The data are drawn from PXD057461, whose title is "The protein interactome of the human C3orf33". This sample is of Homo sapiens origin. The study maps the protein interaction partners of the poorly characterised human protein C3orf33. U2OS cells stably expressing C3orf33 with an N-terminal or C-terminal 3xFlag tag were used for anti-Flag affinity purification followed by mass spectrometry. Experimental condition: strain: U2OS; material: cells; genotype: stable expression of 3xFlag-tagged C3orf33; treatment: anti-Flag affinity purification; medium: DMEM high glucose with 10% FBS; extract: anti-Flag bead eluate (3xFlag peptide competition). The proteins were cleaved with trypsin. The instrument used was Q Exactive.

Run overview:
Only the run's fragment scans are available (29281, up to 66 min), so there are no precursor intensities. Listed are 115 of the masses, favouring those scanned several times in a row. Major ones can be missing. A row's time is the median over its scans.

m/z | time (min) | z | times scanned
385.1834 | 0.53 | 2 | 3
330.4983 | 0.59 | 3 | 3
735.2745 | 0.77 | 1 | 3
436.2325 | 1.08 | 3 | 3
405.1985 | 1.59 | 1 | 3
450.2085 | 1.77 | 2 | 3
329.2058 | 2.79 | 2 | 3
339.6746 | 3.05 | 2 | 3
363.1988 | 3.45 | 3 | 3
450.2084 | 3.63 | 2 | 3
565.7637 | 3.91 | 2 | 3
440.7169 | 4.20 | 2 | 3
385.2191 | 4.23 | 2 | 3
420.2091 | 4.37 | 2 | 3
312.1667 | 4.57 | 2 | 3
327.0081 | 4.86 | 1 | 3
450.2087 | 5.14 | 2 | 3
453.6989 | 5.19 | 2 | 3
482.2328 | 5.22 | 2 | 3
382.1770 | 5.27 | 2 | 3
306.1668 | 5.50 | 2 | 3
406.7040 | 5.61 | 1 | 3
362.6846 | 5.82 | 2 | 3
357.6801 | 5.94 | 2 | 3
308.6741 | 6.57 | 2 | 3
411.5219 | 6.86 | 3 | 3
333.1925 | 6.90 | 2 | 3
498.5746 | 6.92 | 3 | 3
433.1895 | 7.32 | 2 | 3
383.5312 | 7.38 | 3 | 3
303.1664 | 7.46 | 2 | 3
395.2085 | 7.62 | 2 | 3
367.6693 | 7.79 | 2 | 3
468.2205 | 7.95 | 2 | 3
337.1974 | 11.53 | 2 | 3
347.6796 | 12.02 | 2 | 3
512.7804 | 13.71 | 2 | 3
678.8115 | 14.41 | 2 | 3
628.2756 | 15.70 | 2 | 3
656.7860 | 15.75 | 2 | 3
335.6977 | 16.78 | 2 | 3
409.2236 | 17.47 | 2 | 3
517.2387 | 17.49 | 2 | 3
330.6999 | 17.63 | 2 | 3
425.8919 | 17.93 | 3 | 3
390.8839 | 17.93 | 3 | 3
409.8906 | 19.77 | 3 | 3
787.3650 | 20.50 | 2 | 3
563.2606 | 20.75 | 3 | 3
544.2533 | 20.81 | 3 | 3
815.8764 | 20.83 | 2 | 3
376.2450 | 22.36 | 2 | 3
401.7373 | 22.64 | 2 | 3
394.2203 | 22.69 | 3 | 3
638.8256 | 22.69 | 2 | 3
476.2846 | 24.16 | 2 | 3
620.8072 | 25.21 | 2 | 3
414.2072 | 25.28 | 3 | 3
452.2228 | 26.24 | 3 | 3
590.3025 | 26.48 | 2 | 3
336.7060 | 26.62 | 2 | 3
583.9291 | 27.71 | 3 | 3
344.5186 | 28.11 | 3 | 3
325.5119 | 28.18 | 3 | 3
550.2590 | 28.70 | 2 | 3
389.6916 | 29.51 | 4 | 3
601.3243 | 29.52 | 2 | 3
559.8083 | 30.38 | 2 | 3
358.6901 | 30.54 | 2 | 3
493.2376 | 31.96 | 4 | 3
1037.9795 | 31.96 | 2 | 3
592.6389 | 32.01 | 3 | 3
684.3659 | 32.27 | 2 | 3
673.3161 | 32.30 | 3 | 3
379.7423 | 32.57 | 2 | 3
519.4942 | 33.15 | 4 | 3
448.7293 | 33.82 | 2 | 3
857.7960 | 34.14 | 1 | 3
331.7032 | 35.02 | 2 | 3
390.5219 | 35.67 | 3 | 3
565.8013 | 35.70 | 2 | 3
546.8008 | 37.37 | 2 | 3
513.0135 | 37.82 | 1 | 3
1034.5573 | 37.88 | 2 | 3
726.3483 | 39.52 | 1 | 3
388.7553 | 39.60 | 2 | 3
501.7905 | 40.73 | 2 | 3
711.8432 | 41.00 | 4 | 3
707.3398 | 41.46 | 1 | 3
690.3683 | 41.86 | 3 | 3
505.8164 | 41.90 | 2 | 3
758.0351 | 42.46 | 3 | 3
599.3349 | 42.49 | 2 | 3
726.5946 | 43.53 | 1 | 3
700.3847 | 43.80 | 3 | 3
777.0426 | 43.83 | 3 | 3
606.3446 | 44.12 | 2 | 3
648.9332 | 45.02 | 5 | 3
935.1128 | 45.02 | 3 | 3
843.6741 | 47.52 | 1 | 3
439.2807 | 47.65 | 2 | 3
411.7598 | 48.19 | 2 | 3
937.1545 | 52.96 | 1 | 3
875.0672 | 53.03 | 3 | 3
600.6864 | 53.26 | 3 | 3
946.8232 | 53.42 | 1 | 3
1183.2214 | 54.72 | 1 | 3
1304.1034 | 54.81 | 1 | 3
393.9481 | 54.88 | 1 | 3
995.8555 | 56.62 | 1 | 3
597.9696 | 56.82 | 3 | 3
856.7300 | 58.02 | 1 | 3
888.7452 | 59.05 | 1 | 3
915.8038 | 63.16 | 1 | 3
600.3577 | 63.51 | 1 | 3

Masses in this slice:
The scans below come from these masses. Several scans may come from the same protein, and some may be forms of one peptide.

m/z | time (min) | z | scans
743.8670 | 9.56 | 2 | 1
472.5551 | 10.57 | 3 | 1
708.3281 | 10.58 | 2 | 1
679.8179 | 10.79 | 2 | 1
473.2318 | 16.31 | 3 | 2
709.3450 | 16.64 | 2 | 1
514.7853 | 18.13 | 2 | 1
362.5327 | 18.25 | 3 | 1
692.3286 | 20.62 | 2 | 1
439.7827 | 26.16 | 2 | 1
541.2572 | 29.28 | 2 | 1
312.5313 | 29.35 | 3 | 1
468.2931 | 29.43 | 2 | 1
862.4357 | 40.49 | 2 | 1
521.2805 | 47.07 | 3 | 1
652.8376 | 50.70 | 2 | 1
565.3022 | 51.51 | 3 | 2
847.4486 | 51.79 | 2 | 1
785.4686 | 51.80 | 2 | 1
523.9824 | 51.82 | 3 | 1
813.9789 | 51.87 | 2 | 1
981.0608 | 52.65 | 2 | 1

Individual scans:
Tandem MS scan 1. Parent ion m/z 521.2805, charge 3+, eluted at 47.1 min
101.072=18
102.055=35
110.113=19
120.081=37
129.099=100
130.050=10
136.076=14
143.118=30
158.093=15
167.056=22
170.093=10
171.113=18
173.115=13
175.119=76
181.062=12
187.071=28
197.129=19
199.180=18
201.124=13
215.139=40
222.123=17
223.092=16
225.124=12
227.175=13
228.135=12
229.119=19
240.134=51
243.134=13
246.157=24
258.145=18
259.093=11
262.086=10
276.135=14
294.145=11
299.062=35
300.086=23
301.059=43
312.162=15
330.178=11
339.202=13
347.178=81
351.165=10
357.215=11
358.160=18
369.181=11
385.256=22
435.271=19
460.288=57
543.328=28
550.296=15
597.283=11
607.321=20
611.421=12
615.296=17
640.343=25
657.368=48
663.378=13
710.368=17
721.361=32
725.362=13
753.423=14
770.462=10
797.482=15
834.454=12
Proposed peptide: EKVEEILNM(ox)LTAR 0.99
Source protein: Focadhesin (FOCAD, Q5VW36)
Peak assignments: 175.12 (y1); 460.29 (y4); 240.13 (b2-H2O); 657.37 (y6-CH4SO); 102.06 (a1); 721.36 (y6); 543.33 (y5-CH4SO); 246.16 (y2); 607.32 (y5); 258.15 (b2); 358.16 (int VEE); 615.30 (b5); 710.37 (b6-H2O); 158.09 (y1-NH3); 339.20 (b3-H2O); 834.45 (y7); 357.22 (b3); 597.28 (b5-H2O); 330.18 (y3-NH3)

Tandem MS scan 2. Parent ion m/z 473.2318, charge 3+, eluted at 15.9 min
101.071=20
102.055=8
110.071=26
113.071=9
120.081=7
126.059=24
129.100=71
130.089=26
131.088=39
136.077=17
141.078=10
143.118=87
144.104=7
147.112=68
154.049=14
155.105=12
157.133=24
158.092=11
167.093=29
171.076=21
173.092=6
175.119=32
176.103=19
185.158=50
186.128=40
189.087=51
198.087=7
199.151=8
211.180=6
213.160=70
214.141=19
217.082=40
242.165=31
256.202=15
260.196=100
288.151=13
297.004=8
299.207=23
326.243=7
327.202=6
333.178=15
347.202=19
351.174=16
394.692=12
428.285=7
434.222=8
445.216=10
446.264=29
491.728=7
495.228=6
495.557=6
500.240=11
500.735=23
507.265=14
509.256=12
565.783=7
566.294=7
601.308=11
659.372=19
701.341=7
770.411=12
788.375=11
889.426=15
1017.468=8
Proposed peptide: SEAIQTSH(cam)FQGR 0.90
Source protein: Focadhesin (FOCAD, Q5VW36)
Peak assignments: 189.09 (a2); 217.08 (b2); 175.12 (y1); 110.07 (imm(H)); 500.74 (y8-NH3++); 101.07 (imm(Q)); 351.17 (y5++); 889.43 (y7); 507.27 (y4); 394.69 (y6++); 509.26 (y8++); 601.31 (y10++); 500.24 (y8-H2O++); 158.09 (y1-NH3); 788.38 (y6); 445.22 (y7++); 102.06 (imm(E)); 1017.47 (y8); 120.08 (imm(F)); 565.78 (y9++); 701.34 (y5)

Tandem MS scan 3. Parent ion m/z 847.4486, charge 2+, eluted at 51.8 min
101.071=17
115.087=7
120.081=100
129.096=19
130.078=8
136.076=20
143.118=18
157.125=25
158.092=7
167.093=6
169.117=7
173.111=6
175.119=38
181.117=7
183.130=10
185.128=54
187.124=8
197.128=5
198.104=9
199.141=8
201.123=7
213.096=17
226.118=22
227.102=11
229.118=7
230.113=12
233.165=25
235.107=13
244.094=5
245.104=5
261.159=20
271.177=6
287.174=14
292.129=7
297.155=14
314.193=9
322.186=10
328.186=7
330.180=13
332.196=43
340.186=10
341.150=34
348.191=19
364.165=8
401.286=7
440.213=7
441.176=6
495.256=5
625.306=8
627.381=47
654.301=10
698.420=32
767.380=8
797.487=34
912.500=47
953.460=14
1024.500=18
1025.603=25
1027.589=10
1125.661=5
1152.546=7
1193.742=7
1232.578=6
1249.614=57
Proposed peptide: AIFLPQAWLAYMNR 0.99
Source protein: Focadhesin (FOCAD, Q5VW36)
Peak assignments: 120.08 (imm(F)); 1249.61 (y10); 185.13 (b2); 332.20 (b3); 175.12 (y1); 136.08 (imm(Y)); 348.19 (int LAY); 1024.50 (y8); 101.07 (imm(Q)); 953.46 (y7); 297.16 (int PQA); 654.30 (y5); 625.31 (y10++); 767.38 (y6); 158.09 (y1-NH3); 1152.55 (y9); 1232.58 (y10-NH3)

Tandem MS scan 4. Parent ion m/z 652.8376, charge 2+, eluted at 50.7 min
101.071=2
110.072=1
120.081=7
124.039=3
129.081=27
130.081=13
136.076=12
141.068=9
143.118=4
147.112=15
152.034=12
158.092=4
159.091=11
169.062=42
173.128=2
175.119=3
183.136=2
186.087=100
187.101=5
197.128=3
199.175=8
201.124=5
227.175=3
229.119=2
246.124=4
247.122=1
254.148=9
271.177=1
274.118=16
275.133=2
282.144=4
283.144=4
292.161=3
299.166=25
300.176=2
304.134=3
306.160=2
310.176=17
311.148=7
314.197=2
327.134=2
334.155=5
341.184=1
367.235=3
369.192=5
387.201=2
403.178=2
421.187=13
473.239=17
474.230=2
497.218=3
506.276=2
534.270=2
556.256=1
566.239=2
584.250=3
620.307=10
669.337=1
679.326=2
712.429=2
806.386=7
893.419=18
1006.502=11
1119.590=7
Proposed peptide: GQLLSWFYYK 0.99
Source protein: Focadhesin (FOCAD, Q5VW36)
Peak assignments: 186.09 (b2); 169.06 (b2-NH3); 893.42 (y6); 310.18 (y2); 473.24 (y3); 274.12 (int SW); 147.11 (y1); 421.19 (int SWF); 136.08 (imm(Y)); 159.09 (imm(W)); 1006.50 (y7); 620.31 (y4); 120.08 (imm(F)); 1119.59 (y8); 806.39 (y5); 334.16 (int WF); 201.12 (int LS); 369.19 (int LSW-H2O); 246.12 (int SW-CO); 158.09 (a2); 282.14 (b3-NH3); 584.25 (int SWFY); 227.18 (int LL); 497.22 (int WFY); 306.16 (int WF-CO); 387.20 (int LSW); 101.07 (imm(Q)); 534.27 (int LSWF); 403.18 (int SWF-H2O); 327.13 (int YY); 173.13 (int LS-CO); 271.18 (a3)

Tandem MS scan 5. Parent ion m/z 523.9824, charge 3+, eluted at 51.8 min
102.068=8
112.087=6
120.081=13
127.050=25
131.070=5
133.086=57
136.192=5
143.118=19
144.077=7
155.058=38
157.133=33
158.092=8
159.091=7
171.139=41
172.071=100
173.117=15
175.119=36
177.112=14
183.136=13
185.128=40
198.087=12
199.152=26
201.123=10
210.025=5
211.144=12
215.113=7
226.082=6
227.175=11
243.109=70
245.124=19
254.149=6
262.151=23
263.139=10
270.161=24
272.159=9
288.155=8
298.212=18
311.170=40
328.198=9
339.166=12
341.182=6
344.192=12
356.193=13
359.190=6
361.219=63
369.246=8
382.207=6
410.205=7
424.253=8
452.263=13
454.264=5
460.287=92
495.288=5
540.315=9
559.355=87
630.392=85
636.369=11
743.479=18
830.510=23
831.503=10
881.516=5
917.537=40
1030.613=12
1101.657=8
Proposed peptide: GNALLALSSLAVVVSR 0.99
Source protein: Focadhesin (FOCAD, Q5VW36)
Peak assignments: 172.07 (b2); 460.29 (y4); 559.36 (y5); 630.39 (y6); 243.11 (b3); 361.22 (y3); 917.54 (y9); 185.13 (int AL); 175.12 (y1); 157.13 (int AL-CO); 830.51 (y8); 262.15 (y2); 245.12 (y2-NH3); 298.21 (int ALL); 743.48 (y7); 356.19 (b4); 344.19 (y3-NH3); 339.17 (b4-NH3); 636.37 (b7-NH3); 227.18 (int LL); 201.12 (int LS); 328.20 (a4); 540.32 (b6); 272.16 (int ALS); 1101.66 (y11); 369.25 (int ALLA); 158.09 (y1-NH3); 288.16 (int LSS); 215.11 (a3); 144.08 (a2); 254.15 (int ALS-H2O); 359.19 (int ALSS); 112.09 (imm(R-NH3)); 226.08 (b3-NH3)

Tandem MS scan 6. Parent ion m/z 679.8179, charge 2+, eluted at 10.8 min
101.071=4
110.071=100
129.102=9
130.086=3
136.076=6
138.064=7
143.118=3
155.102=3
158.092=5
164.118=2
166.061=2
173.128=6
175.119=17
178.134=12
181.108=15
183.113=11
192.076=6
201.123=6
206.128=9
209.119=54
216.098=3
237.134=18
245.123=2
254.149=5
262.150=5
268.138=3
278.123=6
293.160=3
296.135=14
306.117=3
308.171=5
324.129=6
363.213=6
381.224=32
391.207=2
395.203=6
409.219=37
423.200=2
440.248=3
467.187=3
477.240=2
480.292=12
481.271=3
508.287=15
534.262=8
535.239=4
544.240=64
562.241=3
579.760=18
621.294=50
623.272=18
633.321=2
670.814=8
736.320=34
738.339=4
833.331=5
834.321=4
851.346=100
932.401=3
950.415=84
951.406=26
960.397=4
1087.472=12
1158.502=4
Proposed peptide: LSAHVDDSGSQSR 0.99
Source protein: Focadhesin (FOCAD, Q5VW36)
Peak assignments: 851.35 (y8); 110.07 (imm(H)); 950.42 (y9); 544.24 (y10++); 621.29 (y6); 409.22 (b4); 736.32 (y7); 381.22 (a4); 951.41 (b10-H2O); 623.27 (y12++); 237.13 (int HV); 579.76 (y11++); 175.12 (y1); 508.29 (b5); 296.14 (int SAH); 1087.47 (y10); 480.29 (a5); 183.11 (b2-H2O); 670.81 (prec-H2O++); 534.26 (y5); 278.12 (int SAH-H2O); 173.13 (a2); 201.12 (b2); 395.20 (int SAHV); 308.17 (int AHV); 158.09 (y1-NH3); 262.15 (y2); 254.15 (b3-H2O); 833.33 (y8-H2O); 738.34 (b7); 1158.50 (y11); 834.32 (y8-NH3); 101.07 (imm(Q)); 535.24 (y10-H2O++); 932.40 (y9-H2O); 467.19 (int HVDD); 216.10 (int SQ); 423.20 (int AHVD); 245.12 (y2-NH3); 477.24 (y4); 391.21 (b4-H2O)

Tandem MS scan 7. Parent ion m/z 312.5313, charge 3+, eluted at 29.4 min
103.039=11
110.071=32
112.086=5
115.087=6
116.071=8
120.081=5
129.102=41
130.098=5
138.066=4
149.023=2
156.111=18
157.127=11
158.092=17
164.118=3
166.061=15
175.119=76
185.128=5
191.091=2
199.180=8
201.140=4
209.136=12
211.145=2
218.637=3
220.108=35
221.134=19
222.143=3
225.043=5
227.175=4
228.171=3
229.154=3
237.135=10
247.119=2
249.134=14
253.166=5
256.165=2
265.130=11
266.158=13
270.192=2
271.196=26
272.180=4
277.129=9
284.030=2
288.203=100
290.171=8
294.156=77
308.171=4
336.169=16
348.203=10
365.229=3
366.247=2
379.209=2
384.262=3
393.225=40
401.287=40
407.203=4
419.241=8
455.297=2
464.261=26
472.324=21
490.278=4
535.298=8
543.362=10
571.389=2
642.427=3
Proposed peptide: (cam)-VHVAALLR 0.45; VH(cam)VAALLR 0.25
These differ only in where the modification sits.
Source protein: Focadhesin (FOCAD, Q5VW36), if the peptide is right
Peak assignments, assuming the first: 288.20 (y2); 294.16 (b2); 175.12 (y1); 129.10 (a1); 393.23 (b3); 401.29 (y3); 110.07 (imm(H)); 464.26 (b4); 472.32 (y4); 158.09 (y1-NH3); 266.16 (a2); 543.36 (y5); 237.14 (int HV); 199.18 (int LL-CO); 535.30 (b5); 112.09 (imm(R-NH3)); 185.13 (int AL); 308.17 (int HVA); 227.18 (int LL); 384.26 (y3-NH3); 642.43 (y6); 365.23 (a3); 256.17 (int AAL); 379.21 (int HVAA); 270.19 (y2-H2O); 455.30 (y4-NH3)

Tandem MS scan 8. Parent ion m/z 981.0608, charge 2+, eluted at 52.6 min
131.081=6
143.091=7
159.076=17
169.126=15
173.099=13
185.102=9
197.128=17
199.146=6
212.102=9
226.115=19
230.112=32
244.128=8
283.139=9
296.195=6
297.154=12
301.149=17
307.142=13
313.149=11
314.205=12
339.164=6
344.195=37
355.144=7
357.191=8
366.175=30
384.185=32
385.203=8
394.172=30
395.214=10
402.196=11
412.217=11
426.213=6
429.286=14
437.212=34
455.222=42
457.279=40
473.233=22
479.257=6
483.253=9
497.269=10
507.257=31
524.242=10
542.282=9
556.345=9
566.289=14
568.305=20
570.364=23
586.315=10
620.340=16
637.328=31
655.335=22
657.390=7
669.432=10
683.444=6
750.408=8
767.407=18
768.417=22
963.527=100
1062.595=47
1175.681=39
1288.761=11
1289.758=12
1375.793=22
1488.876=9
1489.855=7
Proposed peptide: SAAATALSLLVPVFIISC(cam)K 0.99
Source protein: Focadhesin (FOCAD, Q5VW36)
Peak assignments: 963.53 (y8); 1062.60 (y9); 455.22 (b6-H2O); 457.28 (int PVFI); 1175.68 (y10); 344.20 (int PVF); 384.19 (b5-H2O); 230.11 (b3); 507.26 (y4); 394.17 (y3); 570.36 (int PVFII); 1375.79 (y12); 655.34 (b8-H2O); 768.42 (b9-H2O); 473.23 (b6); 568.31 (b7-H2O); 767.41 (y6); 159.08 (b2); 197.13 (int VP); 301.15 (b4); 620.34 (y5); 307.14 (y2); 314.21 (int LSL); 1289.76 (y11 isotope); 402.20 (b5); 1288.76 (y11); 586.32 (b7); 212.10 (b3-H2O); 1488.88 (y13); 283.14 (b4-H2O); 244.13 (int AAT); 657.39 (int PVFIIS); 296.20 (int VPV); 131.08 (a2)

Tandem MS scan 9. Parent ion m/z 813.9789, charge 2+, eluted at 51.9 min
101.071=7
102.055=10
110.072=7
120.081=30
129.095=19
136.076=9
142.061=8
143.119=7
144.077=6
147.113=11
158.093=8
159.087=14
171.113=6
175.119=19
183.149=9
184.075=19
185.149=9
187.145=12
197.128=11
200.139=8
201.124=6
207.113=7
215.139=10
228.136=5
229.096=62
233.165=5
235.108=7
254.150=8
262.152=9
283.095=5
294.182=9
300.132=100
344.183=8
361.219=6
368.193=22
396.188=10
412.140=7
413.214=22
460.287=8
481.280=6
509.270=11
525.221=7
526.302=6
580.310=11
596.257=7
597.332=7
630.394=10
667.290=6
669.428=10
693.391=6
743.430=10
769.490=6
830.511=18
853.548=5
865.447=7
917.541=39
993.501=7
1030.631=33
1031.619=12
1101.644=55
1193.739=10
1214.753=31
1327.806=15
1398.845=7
Against scan 5, this peptide measures about 57.02 Da heavier. The peaks in common include scan 5's y1, y2, y3, y4, y6, y8, y9 and y11. Moved by the same mass: that scan's b2 to 229.10, b3 to 300.13, b4 to 413.21, b6 to 597.33.
Proposed peptide: (cam)-GNALLALSSLAVVVSR 0.60
Source protein: Focadhesin (FOCAD, Q5VW36), if the peptide is right
Peak assignments: 300.13 (b3); 229.10 (b2); 1101.64 (y11); 917.54 (y9); 1030.63 (y10); 1214.75 (y12); 413.21 (b4); 175.12 (y1); 830.51 (y8); 1327.81 (y13); 580.31 (b6-NH3); 509.27 (b5-NH3); 630.39 (y6); 396.19 (b4-NH3); 262.15 (y2); 158.09 (y1-NH3); 460.29 (y4); 597.33 (b6); 1398.85 (y14); 143.12 (int AV-CO); 526.30 (b5); 361.22 (y3); 171.11 (int AV); 201.12 (int LS); 693.39 (b7-NH3)

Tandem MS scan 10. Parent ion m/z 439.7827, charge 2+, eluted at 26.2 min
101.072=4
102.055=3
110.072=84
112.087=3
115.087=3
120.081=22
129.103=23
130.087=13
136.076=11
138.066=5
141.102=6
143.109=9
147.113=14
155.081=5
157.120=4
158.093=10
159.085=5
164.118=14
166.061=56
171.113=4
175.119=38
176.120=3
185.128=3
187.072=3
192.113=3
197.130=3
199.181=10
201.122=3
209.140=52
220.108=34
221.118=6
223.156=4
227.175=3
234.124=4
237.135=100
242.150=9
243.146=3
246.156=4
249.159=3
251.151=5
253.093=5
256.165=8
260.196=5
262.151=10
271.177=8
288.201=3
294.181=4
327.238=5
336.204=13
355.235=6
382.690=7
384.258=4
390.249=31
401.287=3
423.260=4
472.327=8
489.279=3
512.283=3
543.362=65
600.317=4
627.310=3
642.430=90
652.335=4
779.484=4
Proposed peptide: VHVAALLR 0.99
Source protein: Focadhesin (FOCAD, Q5VW36)
Peak assignments: 237.14 (b2); 642.43 (y6); 110.07 (imm(H)); 543.36 (y5); 209.14 (a2); 175.12 (y1); 390.25 (y7++); 336.20 (b3); 158.09 (y1-NH3); 199.18 (int LL-CO); 242.15 (int VAA); 472.33 (y4); 256.17 (int AAL); 271.18 (y2-NH3); 355.24 (int VAAL); 384.26 (y3-NH3); 171.11 (int VA); 779.48 (y7); 288.20 (y2); 112.09 (imm(R-NH3)); 401.29 (y3); 176.12 (y1 isotope); 185.13 (int AL); 227.18 (int LL)

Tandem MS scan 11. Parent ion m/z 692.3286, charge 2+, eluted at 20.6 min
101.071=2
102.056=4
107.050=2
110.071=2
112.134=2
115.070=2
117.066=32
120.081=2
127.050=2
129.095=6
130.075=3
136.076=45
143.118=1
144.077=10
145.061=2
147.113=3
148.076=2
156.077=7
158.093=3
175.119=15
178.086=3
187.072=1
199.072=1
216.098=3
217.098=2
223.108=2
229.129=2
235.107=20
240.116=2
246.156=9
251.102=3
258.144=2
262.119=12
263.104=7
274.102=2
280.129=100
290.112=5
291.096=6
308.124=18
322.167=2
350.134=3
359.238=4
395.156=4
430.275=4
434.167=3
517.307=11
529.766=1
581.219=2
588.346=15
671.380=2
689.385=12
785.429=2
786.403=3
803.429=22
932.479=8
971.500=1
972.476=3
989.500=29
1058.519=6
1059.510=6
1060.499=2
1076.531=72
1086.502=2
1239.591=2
Proposed peptide: (cam)-SYSGENTASAIAR 0.75
Source protein: Focadhesin (FOCAD, Q5VW36), if the peptide is right
Peak assignments: 280.13 (a2); 1076.53 (y11); 136.08 (imm(Y)); 117.07 (a1); 989.50 (y10); 803.43 (y8); 308.12 (b2); 175.12 (y1); 588.35 (y6); 689.39 (y7); 517.31 (y5); 246.16 (y2); 932.48 (y9); 1059.51 (y11-NH3); 1058.52 (y11-H2O); 290.11 (b2-H2O); 430.28 (y4); 102.06 (imm(E)); 395.16 (b3); 359.24 (y3); 786.40 (y8-NH3); 158.09 (y1-NH3); 216.10 (int NT); 972.48 (y10-NH3); 251.10 (int YS); 434.17 (b4-H2O); 274.10 (int SGE); 1239.59 (y12); 145.06 (b1); 229.13 (y2-NH3); 785.43 (y8-H2O); 581.22 (b5); 223.11 (int YS-CO); 671.38 (y7-H2O); 971.50 (y10-H2O); 187.07 (int GE); 529.77 (y11-H2O++)

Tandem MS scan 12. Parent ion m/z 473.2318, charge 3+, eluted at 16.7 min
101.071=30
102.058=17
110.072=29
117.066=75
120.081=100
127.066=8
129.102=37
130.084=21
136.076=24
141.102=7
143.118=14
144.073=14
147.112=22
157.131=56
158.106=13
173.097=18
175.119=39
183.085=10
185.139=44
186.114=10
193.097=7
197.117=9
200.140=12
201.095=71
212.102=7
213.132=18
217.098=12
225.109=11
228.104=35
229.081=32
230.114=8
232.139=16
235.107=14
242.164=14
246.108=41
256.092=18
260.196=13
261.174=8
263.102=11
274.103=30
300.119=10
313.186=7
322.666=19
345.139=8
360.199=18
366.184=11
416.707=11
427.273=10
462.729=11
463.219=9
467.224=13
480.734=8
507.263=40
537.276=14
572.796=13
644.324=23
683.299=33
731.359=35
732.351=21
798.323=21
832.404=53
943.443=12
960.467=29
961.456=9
Proposed peptide: (cam)-SEAIQTSHFQGR 0.65; SE(cam)AIQTSHFQGR 0.10
These differ only in where the modification sits.
Source protein: Focadhesin (FOCAD, Q5VW36), if the peptide is right
Peak assignments, assuming the first: 120.08 (imm(F)); 117.07 (a1); 832.40 (y7); 246.11 (a2); 507.26 (y4); 175.12 (y1); 731.36 (y6); 101.07 (imm(Q)); 274.10 (b2); 110.07 (imm(H)); 960.47 (y8); 644.32 (y5); 322.67 (y5++); 256.09 (b2-H2O); 360.20 (y3); 232.14 (y2); 537.28 (y9++); 467.22 (prec-H2O+++); 572.80 (y10++); 943.44 (y8-NH3); 416.71 (y7++); 366.18 (y6++); 480.73 (y8++); 345.14 (b3); 230.11 (int QT); 212.10 (int QT-H2O); 313.19 (int AIQ)

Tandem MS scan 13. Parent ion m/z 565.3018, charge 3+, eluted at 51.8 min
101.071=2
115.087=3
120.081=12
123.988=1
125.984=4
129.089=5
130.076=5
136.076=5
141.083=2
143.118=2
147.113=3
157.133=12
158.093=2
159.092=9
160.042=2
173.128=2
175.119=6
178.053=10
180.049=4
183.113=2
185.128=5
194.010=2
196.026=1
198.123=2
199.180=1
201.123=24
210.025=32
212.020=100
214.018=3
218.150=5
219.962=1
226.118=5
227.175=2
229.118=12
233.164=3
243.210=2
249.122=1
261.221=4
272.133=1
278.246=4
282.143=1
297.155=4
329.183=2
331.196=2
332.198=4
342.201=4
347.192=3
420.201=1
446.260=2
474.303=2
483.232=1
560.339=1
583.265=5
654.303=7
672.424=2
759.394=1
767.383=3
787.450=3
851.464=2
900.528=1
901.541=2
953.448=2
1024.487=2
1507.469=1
The same neutral mass as scan 3, at another charge and at about the same time. Recurring here: scan 3's b2, b3, y1, y5, y6, y7 and y8.
Proposed peptide: AIFLPQAWLAYMNR 0.99
Source protein: Focadhesin (FOCAD, Q5VW36)
Peak assignments: 120.08 (imm(F)); 157.13 (a2); 159.09 (imm(W)); 654.30 (y5); 175.12 (y1); 185.13 (b2); 583.27 (y4); 136.08 (imm(Y)); 297.16 (int PQA); 332.20 (b3); 767.38 (y6); 1024.49 (y8); 953.45 (y7); 158.09 (y1-NH3); 101.07 (imm(Q)); 483.23 (int PQAW); 272.13 (y2-NH3); 420.20 (y3)

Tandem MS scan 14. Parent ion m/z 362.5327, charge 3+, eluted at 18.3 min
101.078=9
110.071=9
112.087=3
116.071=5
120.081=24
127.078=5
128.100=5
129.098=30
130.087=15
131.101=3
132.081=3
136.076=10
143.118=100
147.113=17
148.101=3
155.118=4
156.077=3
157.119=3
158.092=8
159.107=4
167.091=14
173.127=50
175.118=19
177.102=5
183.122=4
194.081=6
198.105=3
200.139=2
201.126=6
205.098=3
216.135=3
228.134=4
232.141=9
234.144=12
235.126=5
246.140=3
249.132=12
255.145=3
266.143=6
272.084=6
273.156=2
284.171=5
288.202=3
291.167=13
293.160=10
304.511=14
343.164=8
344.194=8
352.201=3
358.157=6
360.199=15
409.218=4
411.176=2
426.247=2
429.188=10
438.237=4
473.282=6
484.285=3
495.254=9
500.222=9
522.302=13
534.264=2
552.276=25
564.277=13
Proposed peptide: AYH(cam)AILQGR 0.80; (cam)-AYHAILQGR 0.10
These differ only in where the modification sits.
Source protein: Focadhesin (FOCAD, Q5VW36)
Peak assignments, assuming the first: 175.12 (y1); 360.20 (y3); 136.08 (imm(Y)); 429.19 (b3); 500.22 (b4); 110.07 (imm(H)); 232.14 (y2); 158.09 (y1-NH3); 473.28 (y4); 112.09 (imm(R-NH3)); 411.18 (b3-H2O); 426.25 (y7++)

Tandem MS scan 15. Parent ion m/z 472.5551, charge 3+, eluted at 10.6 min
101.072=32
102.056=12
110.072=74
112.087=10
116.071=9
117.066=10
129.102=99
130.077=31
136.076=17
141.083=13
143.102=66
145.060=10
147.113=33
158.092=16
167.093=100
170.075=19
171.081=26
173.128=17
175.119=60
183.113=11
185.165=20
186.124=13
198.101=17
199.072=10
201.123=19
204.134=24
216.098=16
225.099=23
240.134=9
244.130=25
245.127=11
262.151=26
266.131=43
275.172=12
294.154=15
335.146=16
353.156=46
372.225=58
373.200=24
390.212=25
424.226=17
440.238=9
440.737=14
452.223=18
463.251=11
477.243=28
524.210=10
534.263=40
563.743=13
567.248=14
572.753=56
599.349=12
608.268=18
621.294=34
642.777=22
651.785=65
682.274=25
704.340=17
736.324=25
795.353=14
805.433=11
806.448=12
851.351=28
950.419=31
Relative to scan 6, this peptide measures about 57.02 Da heavier. The peaks in common include scan 6's y1, y2, y4, y5, y6, y7, y8 and y9. Moved by the same mass, divided by the ion's charge: scan 6's y10++ to 572.75, y11++ to 608.27, y12++ to 651.79.
Proposed peptide: LSAH(cam)VDDSGSQSR 0.90
Source protein: Focadhesin (FOCAD, Q5VW36)
Peak assignments: 110.07 (imm(H)); 651.79 (y12++); 175.12 (y1); 572.75 (y10++); 353.16 (int SAH(cam)); 534.26 (y5); 621.29 (y6); 101.07 (imm(Q)); 950.42 (y9); 477.24 (y4); 851.35 (y8); 262.15 (y2); 390.21 (y3); 736.32 (y7); 642.78 (y12-H2O++); 201.12 (b2); 608.27 (y11++); 452.22 (int SAH(cam)V); 173.13 (a2); 158.09 (y1-NH3); 335.15 (int SAH(cam)-H2O); 563.74 (y10-H2O++); 183.11 (b2-H2O); 245.13 (y2-NH3); 524.21 (int H(cam)VDD); 112.09 (imm(R-NH3))

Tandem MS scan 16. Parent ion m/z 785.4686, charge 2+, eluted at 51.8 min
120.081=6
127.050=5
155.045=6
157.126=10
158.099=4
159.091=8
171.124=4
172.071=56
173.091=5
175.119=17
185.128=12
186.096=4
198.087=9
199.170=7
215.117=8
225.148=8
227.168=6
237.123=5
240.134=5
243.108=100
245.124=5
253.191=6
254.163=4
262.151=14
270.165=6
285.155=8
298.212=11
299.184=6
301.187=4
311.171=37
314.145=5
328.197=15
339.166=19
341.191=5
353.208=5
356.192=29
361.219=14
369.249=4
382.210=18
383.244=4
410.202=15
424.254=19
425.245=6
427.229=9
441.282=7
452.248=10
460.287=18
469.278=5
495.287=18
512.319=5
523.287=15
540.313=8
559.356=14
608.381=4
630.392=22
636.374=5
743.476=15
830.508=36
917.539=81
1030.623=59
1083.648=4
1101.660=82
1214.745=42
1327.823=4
The same neutral mass as scan 5, at another charge and at about the same time. Recurring here: scan 5's y3, y4, y5, y6, y7, y8, y9 and y11.
Proposed peptide: GNALLALSSLAVVVSR 0.99
Source protein: Focadhesin (FOCAD, Q5VW36)
Peak assignments: 243.11 (b3); 1101.66 (y11); 917.54 (y9); 1030.62 (y10); 172.07 (b2); 1214.75 (y12); 830.51 (y8); 356.19 (b4); 630.39 (y6); 339.17 (b4-NH3); 460.29 (y4); 175.12 (y1); 328.20 (a4); 743.48 (y7); 523.29 (b6-NH3); 262.15 (y2); 361.22 (y3); 559.36 (y5); 185.13 (int AL); 298.21 (int ALL); 452.25 (b5-NH3); 540.31 (b6); 441.28 (a5); 155.05 (b2-NH3); 469.28 (b5); 636.37 (b7-NH3); 512.32 (a6); 245.12 (y2-NH3); 369.25 (int ALLA); 1083.65 (y11-H2O); 1327.82 (y13)

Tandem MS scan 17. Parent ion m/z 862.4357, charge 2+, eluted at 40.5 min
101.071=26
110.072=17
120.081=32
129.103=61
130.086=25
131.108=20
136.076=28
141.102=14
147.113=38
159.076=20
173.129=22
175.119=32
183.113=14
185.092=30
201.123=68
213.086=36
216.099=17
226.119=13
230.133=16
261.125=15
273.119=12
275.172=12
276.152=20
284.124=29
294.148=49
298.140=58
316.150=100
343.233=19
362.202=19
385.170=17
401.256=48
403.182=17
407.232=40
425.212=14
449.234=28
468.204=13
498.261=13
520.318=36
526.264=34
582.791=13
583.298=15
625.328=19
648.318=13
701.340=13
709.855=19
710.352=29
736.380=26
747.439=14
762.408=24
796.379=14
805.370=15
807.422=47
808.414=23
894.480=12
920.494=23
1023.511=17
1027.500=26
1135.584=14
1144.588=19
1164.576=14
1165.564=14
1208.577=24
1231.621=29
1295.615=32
Proposed peptide: LSDISGQEM(ox)NLLLM(ox)K 0.99
Source protein: Focadhesin (FOCAD, Q5VW36)
Peak assignments: 316.15 (b3); 201.12 (b2); 129.10 (y1-H2O); 298.14 (b3-H2O); 294.15 (y2); 407.23 (y3); 147.11 (y1); 520.32 (y4); 1295.62 (y11); 101.07 (imm(Q)); 130.09 (y1-NH3); 173.13 (a2); 343.23 (y3-CH4SO); 403.18 (int SDIS); 1023.51 (y8); 747.44 (y6); 183.11 (b2-H2O); 701.34 (b7); 648.32 (y11++); 498.26 (b5-H2O); 273.12 (int SGQ); 894.48 (y7)

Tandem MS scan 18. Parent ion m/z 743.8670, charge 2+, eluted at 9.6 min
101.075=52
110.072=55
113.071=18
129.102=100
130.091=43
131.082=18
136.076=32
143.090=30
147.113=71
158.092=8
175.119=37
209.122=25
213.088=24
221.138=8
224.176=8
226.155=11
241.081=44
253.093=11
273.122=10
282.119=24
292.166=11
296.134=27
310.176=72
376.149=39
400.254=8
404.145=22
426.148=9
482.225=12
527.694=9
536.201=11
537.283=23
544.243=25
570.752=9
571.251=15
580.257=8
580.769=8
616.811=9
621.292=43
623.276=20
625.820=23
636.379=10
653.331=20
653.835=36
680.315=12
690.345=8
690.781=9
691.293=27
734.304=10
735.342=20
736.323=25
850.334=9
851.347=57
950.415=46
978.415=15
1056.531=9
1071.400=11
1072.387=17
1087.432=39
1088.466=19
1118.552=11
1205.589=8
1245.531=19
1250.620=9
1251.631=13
Relative to scan 15, this peptide measures about 71.08 Da heavier. Recurring here: scan 15's y1, y6, y7, y8 and y9.
Proposed peptide: KLSAHVDDSGSQSR 0.99
Source protein: Focadhesin (FOCAD, Q5VW36)
Peak assignments: 851.35 (y8); 110.07 (imm(H)); 950.42 (y9); 621.29 (y6); 175.12 (y1); 296.13 (int SAH); 544.24 (y10++); 736.32 (y7); 735.34 (prec-NH3++); 623.28 (y12++); 1245.53 (y12); 571.25 (y11-NH3++); 636.38 (b6); 570.75 (y11-H2O++); 224.18 (b2-H2O); 400.25 (b4); 158.09 (y1-NH3)

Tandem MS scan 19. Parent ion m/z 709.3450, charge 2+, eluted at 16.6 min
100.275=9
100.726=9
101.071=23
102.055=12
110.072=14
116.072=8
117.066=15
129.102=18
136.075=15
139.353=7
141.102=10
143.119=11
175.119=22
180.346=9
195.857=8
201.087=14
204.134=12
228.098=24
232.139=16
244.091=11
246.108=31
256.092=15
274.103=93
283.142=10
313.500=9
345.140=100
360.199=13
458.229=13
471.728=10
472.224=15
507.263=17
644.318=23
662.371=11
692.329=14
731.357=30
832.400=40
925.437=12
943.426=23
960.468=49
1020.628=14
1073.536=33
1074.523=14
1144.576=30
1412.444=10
Proposed peptide: (cam)-SEAIQTSHFQGR 0.70
Source protein: Focadhesin (FOCAD, Q5VW36), if the peptide is right
Peak assignments: 345.14 (b3); 274.10 (b2); 960.47 (y8); 832.40 (y7); 1073.54 (y9); 246.11 (a2); 1144.58 (y10); 731.36 (y6); 101.07 (imm(Q)); 644.32 (y5); 943.43 (y8-NH3); 175.12 (y1); 507.26 (y4); 232.14 (y2); 256.09 (b2-H2O); 117.07 (a1); 472.22 (y8-NH3++); 110.07 (imm(H)); 201.09 (int EA); 360.20 (y3); 458.23 (b4); 102.06 (imm(E)); 471.73 (y8-H2O++)

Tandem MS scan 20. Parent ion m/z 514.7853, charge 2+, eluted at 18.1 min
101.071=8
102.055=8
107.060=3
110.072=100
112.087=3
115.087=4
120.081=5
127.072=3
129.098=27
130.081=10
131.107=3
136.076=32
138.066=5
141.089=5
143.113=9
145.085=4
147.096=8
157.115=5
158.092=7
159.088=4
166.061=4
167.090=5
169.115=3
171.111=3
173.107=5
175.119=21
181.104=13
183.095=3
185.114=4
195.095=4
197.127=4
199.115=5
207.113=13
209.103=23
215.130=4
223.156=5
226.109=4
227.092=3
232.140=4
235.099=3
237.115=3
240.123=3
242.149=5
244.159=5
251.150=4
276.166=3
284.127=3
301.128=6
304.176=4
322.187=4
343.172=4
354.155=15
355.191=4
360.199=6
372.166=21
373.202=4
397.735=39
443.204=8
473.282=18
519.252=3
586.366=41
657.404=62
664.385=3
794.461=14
Proposed peptide: AYHAILQGR 0.99
Source protein: Focadhesin (FOCAD, Q5VW36)
Peak assignments: 110.07 (imm(H)); 657.40 (y6); 586.37 (y5); 397.74 (y7++); 136.08 (imm(Y)); 209.10 (int HA); 175.12 (y1); 372.17 (b3); 473.28 (y4); 354.16 (b3-H2O); 794.46 (y7); 207.11 (a2); 101.07 (imm(Q)); 443.20 (b4); 158.09 (y1-NH3); 301.13 (int YH); 360.20 (y3); 242.15 (int LQ); 322.19 (int HAI); 343.17 (y3-NH3); 232.14 (y2); 112.09 (imm(R-NH3))

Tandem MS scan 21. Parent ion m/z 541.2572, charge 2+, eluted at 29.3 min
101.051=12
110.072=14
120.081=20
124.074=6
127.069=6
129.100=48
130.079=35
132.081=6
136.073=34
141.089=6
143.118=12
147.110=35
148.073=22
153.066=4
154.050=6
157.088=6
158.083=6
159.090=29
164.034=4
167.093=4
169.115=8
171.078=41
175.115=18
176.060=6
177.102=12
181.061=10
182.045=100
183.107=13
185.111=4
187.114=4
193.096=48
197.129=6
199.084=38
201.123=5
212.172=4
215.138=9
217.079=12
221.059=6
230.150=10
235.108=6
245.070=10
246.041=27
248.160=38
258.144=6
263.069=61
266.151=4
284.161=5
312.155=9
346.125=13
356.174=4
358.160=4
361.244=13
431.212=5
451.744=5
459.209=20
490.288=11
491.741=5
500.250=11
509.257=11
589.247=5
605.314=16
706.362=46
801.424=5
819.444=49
Proposed peptide: DM(ox)LTDEITK 0.99
Source protein: Focadhesin (FOCAD, Q5VW36)
Peak assignments: 263.07 (b2); 819.44 (y7); 706.36 (y6); 248.16 (y2); 459.21 (int LTDE); 605.31 (y5); 346.13 (int TDE); 361.24 (y3); 490.29 (y4); 509.26 (prec-CH4SO++); 230.15 (y2-H2O); 312.16 (b3-CH4SO); 358.16 (int DEI)

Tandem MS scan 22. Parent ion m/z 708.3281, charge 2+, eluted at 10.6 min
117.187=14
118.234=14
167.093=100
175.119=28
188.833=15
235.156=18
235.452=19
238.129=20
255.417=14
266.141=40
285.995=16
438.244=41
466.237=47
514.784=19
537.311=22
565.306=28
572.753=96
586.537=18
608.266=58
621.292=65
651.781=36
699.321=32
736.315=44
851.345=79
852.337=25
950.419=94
Same neutral mass as scan 15, in a different charge state and at about the same time. Recurring here: that scan's y1, y6, y7, y8, y9, y10++, y11++ and y12++.
Proposed peptide: LSAH(cam)VDDSGSQSR 0.90
Source protein: Focadhesin (FOCAD, Q5VW36)
Peak assignments: 572.75 (y10++); 950.42 (y9); 851.35 (y8); 621.29 (y6); 608.27 (y11++); 466.24 (b4); 736.32 (y7); 438.24 (a4); 651.78 (y12++); 699.32 (prec-H2O++); 565.31 (b5); 175.12 (y1); 537.31 (a5)

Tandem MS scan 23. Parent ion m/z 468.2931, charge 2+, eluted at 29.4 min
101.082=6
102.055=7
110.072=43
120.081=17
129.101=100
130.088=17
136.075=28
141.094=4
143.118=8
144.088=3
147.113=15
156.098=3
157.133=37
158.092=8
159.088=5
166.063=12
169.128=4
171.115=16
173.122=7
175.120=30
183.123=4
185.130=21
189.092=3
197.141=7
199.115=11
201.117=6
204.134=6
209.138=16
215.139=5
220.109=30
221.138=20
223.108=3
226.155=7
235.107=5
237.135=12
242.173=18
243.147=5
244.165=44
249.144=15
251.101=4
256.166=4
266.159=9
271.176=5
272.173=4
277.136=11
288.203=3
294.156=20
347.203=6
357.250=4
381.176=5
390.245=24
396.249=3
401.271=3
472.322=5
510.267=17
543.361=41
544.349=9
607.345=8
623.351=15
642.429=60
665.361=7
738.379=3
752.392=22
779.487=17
Against scan 10, this peptide measures about 57.02 Da heavier. The peaks in common include scan 10's y1, y2, y4, y5, y6, y7 and y7++. Moved by the same mass: scan 10's b2 to 294.16.
Proposed peptide: (cam)-VHVAALLR 0.85
Source protein: Focadhesin (FOCAD, Q5VW36)
Peak assignments: 129.10 (a1); 642.43 (y6); 110.07 (imm(H)); 543.36 (y5); 175.12 (y1); 390.25 (y7++); 294.16 (b2); 779.49 (y7); 266.16 (a2); 158.09 (y1-NH3); 271.18 (y2-NH3); 472.32 (y4); 256.17 (int AAL); 288.20 (y2)

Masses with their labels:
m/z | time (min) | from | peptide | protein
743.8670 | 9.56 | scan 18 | KLSAHVDDSGSQSR | FOCAD
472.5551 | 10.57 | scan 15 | LSAH(cam)VDDSGSQSR | FOCAD
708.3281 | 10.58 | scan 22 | LSAH(cam)VDDSGSQSR | FOCAD
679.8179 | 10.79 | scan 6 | LSAHVDDSGSQSR | FOCAD
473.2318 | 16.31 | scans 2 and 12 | SEAIQTSH(cam)FQGR | FOCAD
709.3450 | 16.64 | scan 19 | (cam)-SEAIQTSHFQGR (uncertain) | FOCAD, if the peptide is right
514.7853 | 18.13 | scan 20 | AYHAILQGR | FOCAD
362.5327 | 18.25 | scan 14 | AYH(cam)AILQGR (site uncertain) | FOCAD
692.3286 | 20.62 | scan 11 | (cam)-SYSGENTASAIAR (uncertain) | FOCAD, if the peptide is right
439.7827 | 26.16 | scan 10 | VHVAALLR | FOCAD
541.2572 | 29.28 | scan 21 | DM(ox)LTDEITK | FOCAD
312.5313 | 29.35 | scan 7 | (cam)-VHVAALLR (only a guess) | FOCAD, if the peptide is right
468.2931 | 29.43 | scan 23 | (cam)-VHVAALLR | FOCAD
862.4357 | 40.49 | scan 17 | LSDISGQEM(ox)NLLLM(ox)K | FOCAD
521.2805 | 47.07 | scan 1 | EKVEEILNM(ox)LTAR | FOCAD
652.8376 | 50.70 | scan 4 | GQLLSWFYYK | FOCAD
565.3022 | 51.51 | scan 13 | AIFLPQAWLAYMNR | FOCAD
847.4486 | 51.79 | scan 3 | AIFLPQAWLAYMNR | FOCAD
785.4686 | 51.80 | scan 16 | GNALLALSSLAVVVSR | FOCAD
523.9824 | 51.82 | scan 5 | GNALLALSSLAVVVSR | FOCAD
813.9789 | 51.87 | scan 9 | (cam)-GNALLALSSLAVVVSR (uncertain) | FOCAD, if the peptide is right
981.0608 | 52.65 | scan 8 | SAAATALSLLVPVFIISC(cam)K | FOCAD

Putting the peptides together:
- Scans 1, 2, 3, 4, 5, 6, 8, 10, 13, 14, 15, 16, 17, 18, 20, 21, 22 and 23: 12 peptides of Focadhesin (FOCAD, Q5VW36). These scans cover residues 886-908, 939-947, 958-973, 1018-1027, 1041-1072, 1105-1119, 1160-1181 and 1295-1306 of its 1801 residues. Scans 7, 9, 11, 12 and 19 may belong here too.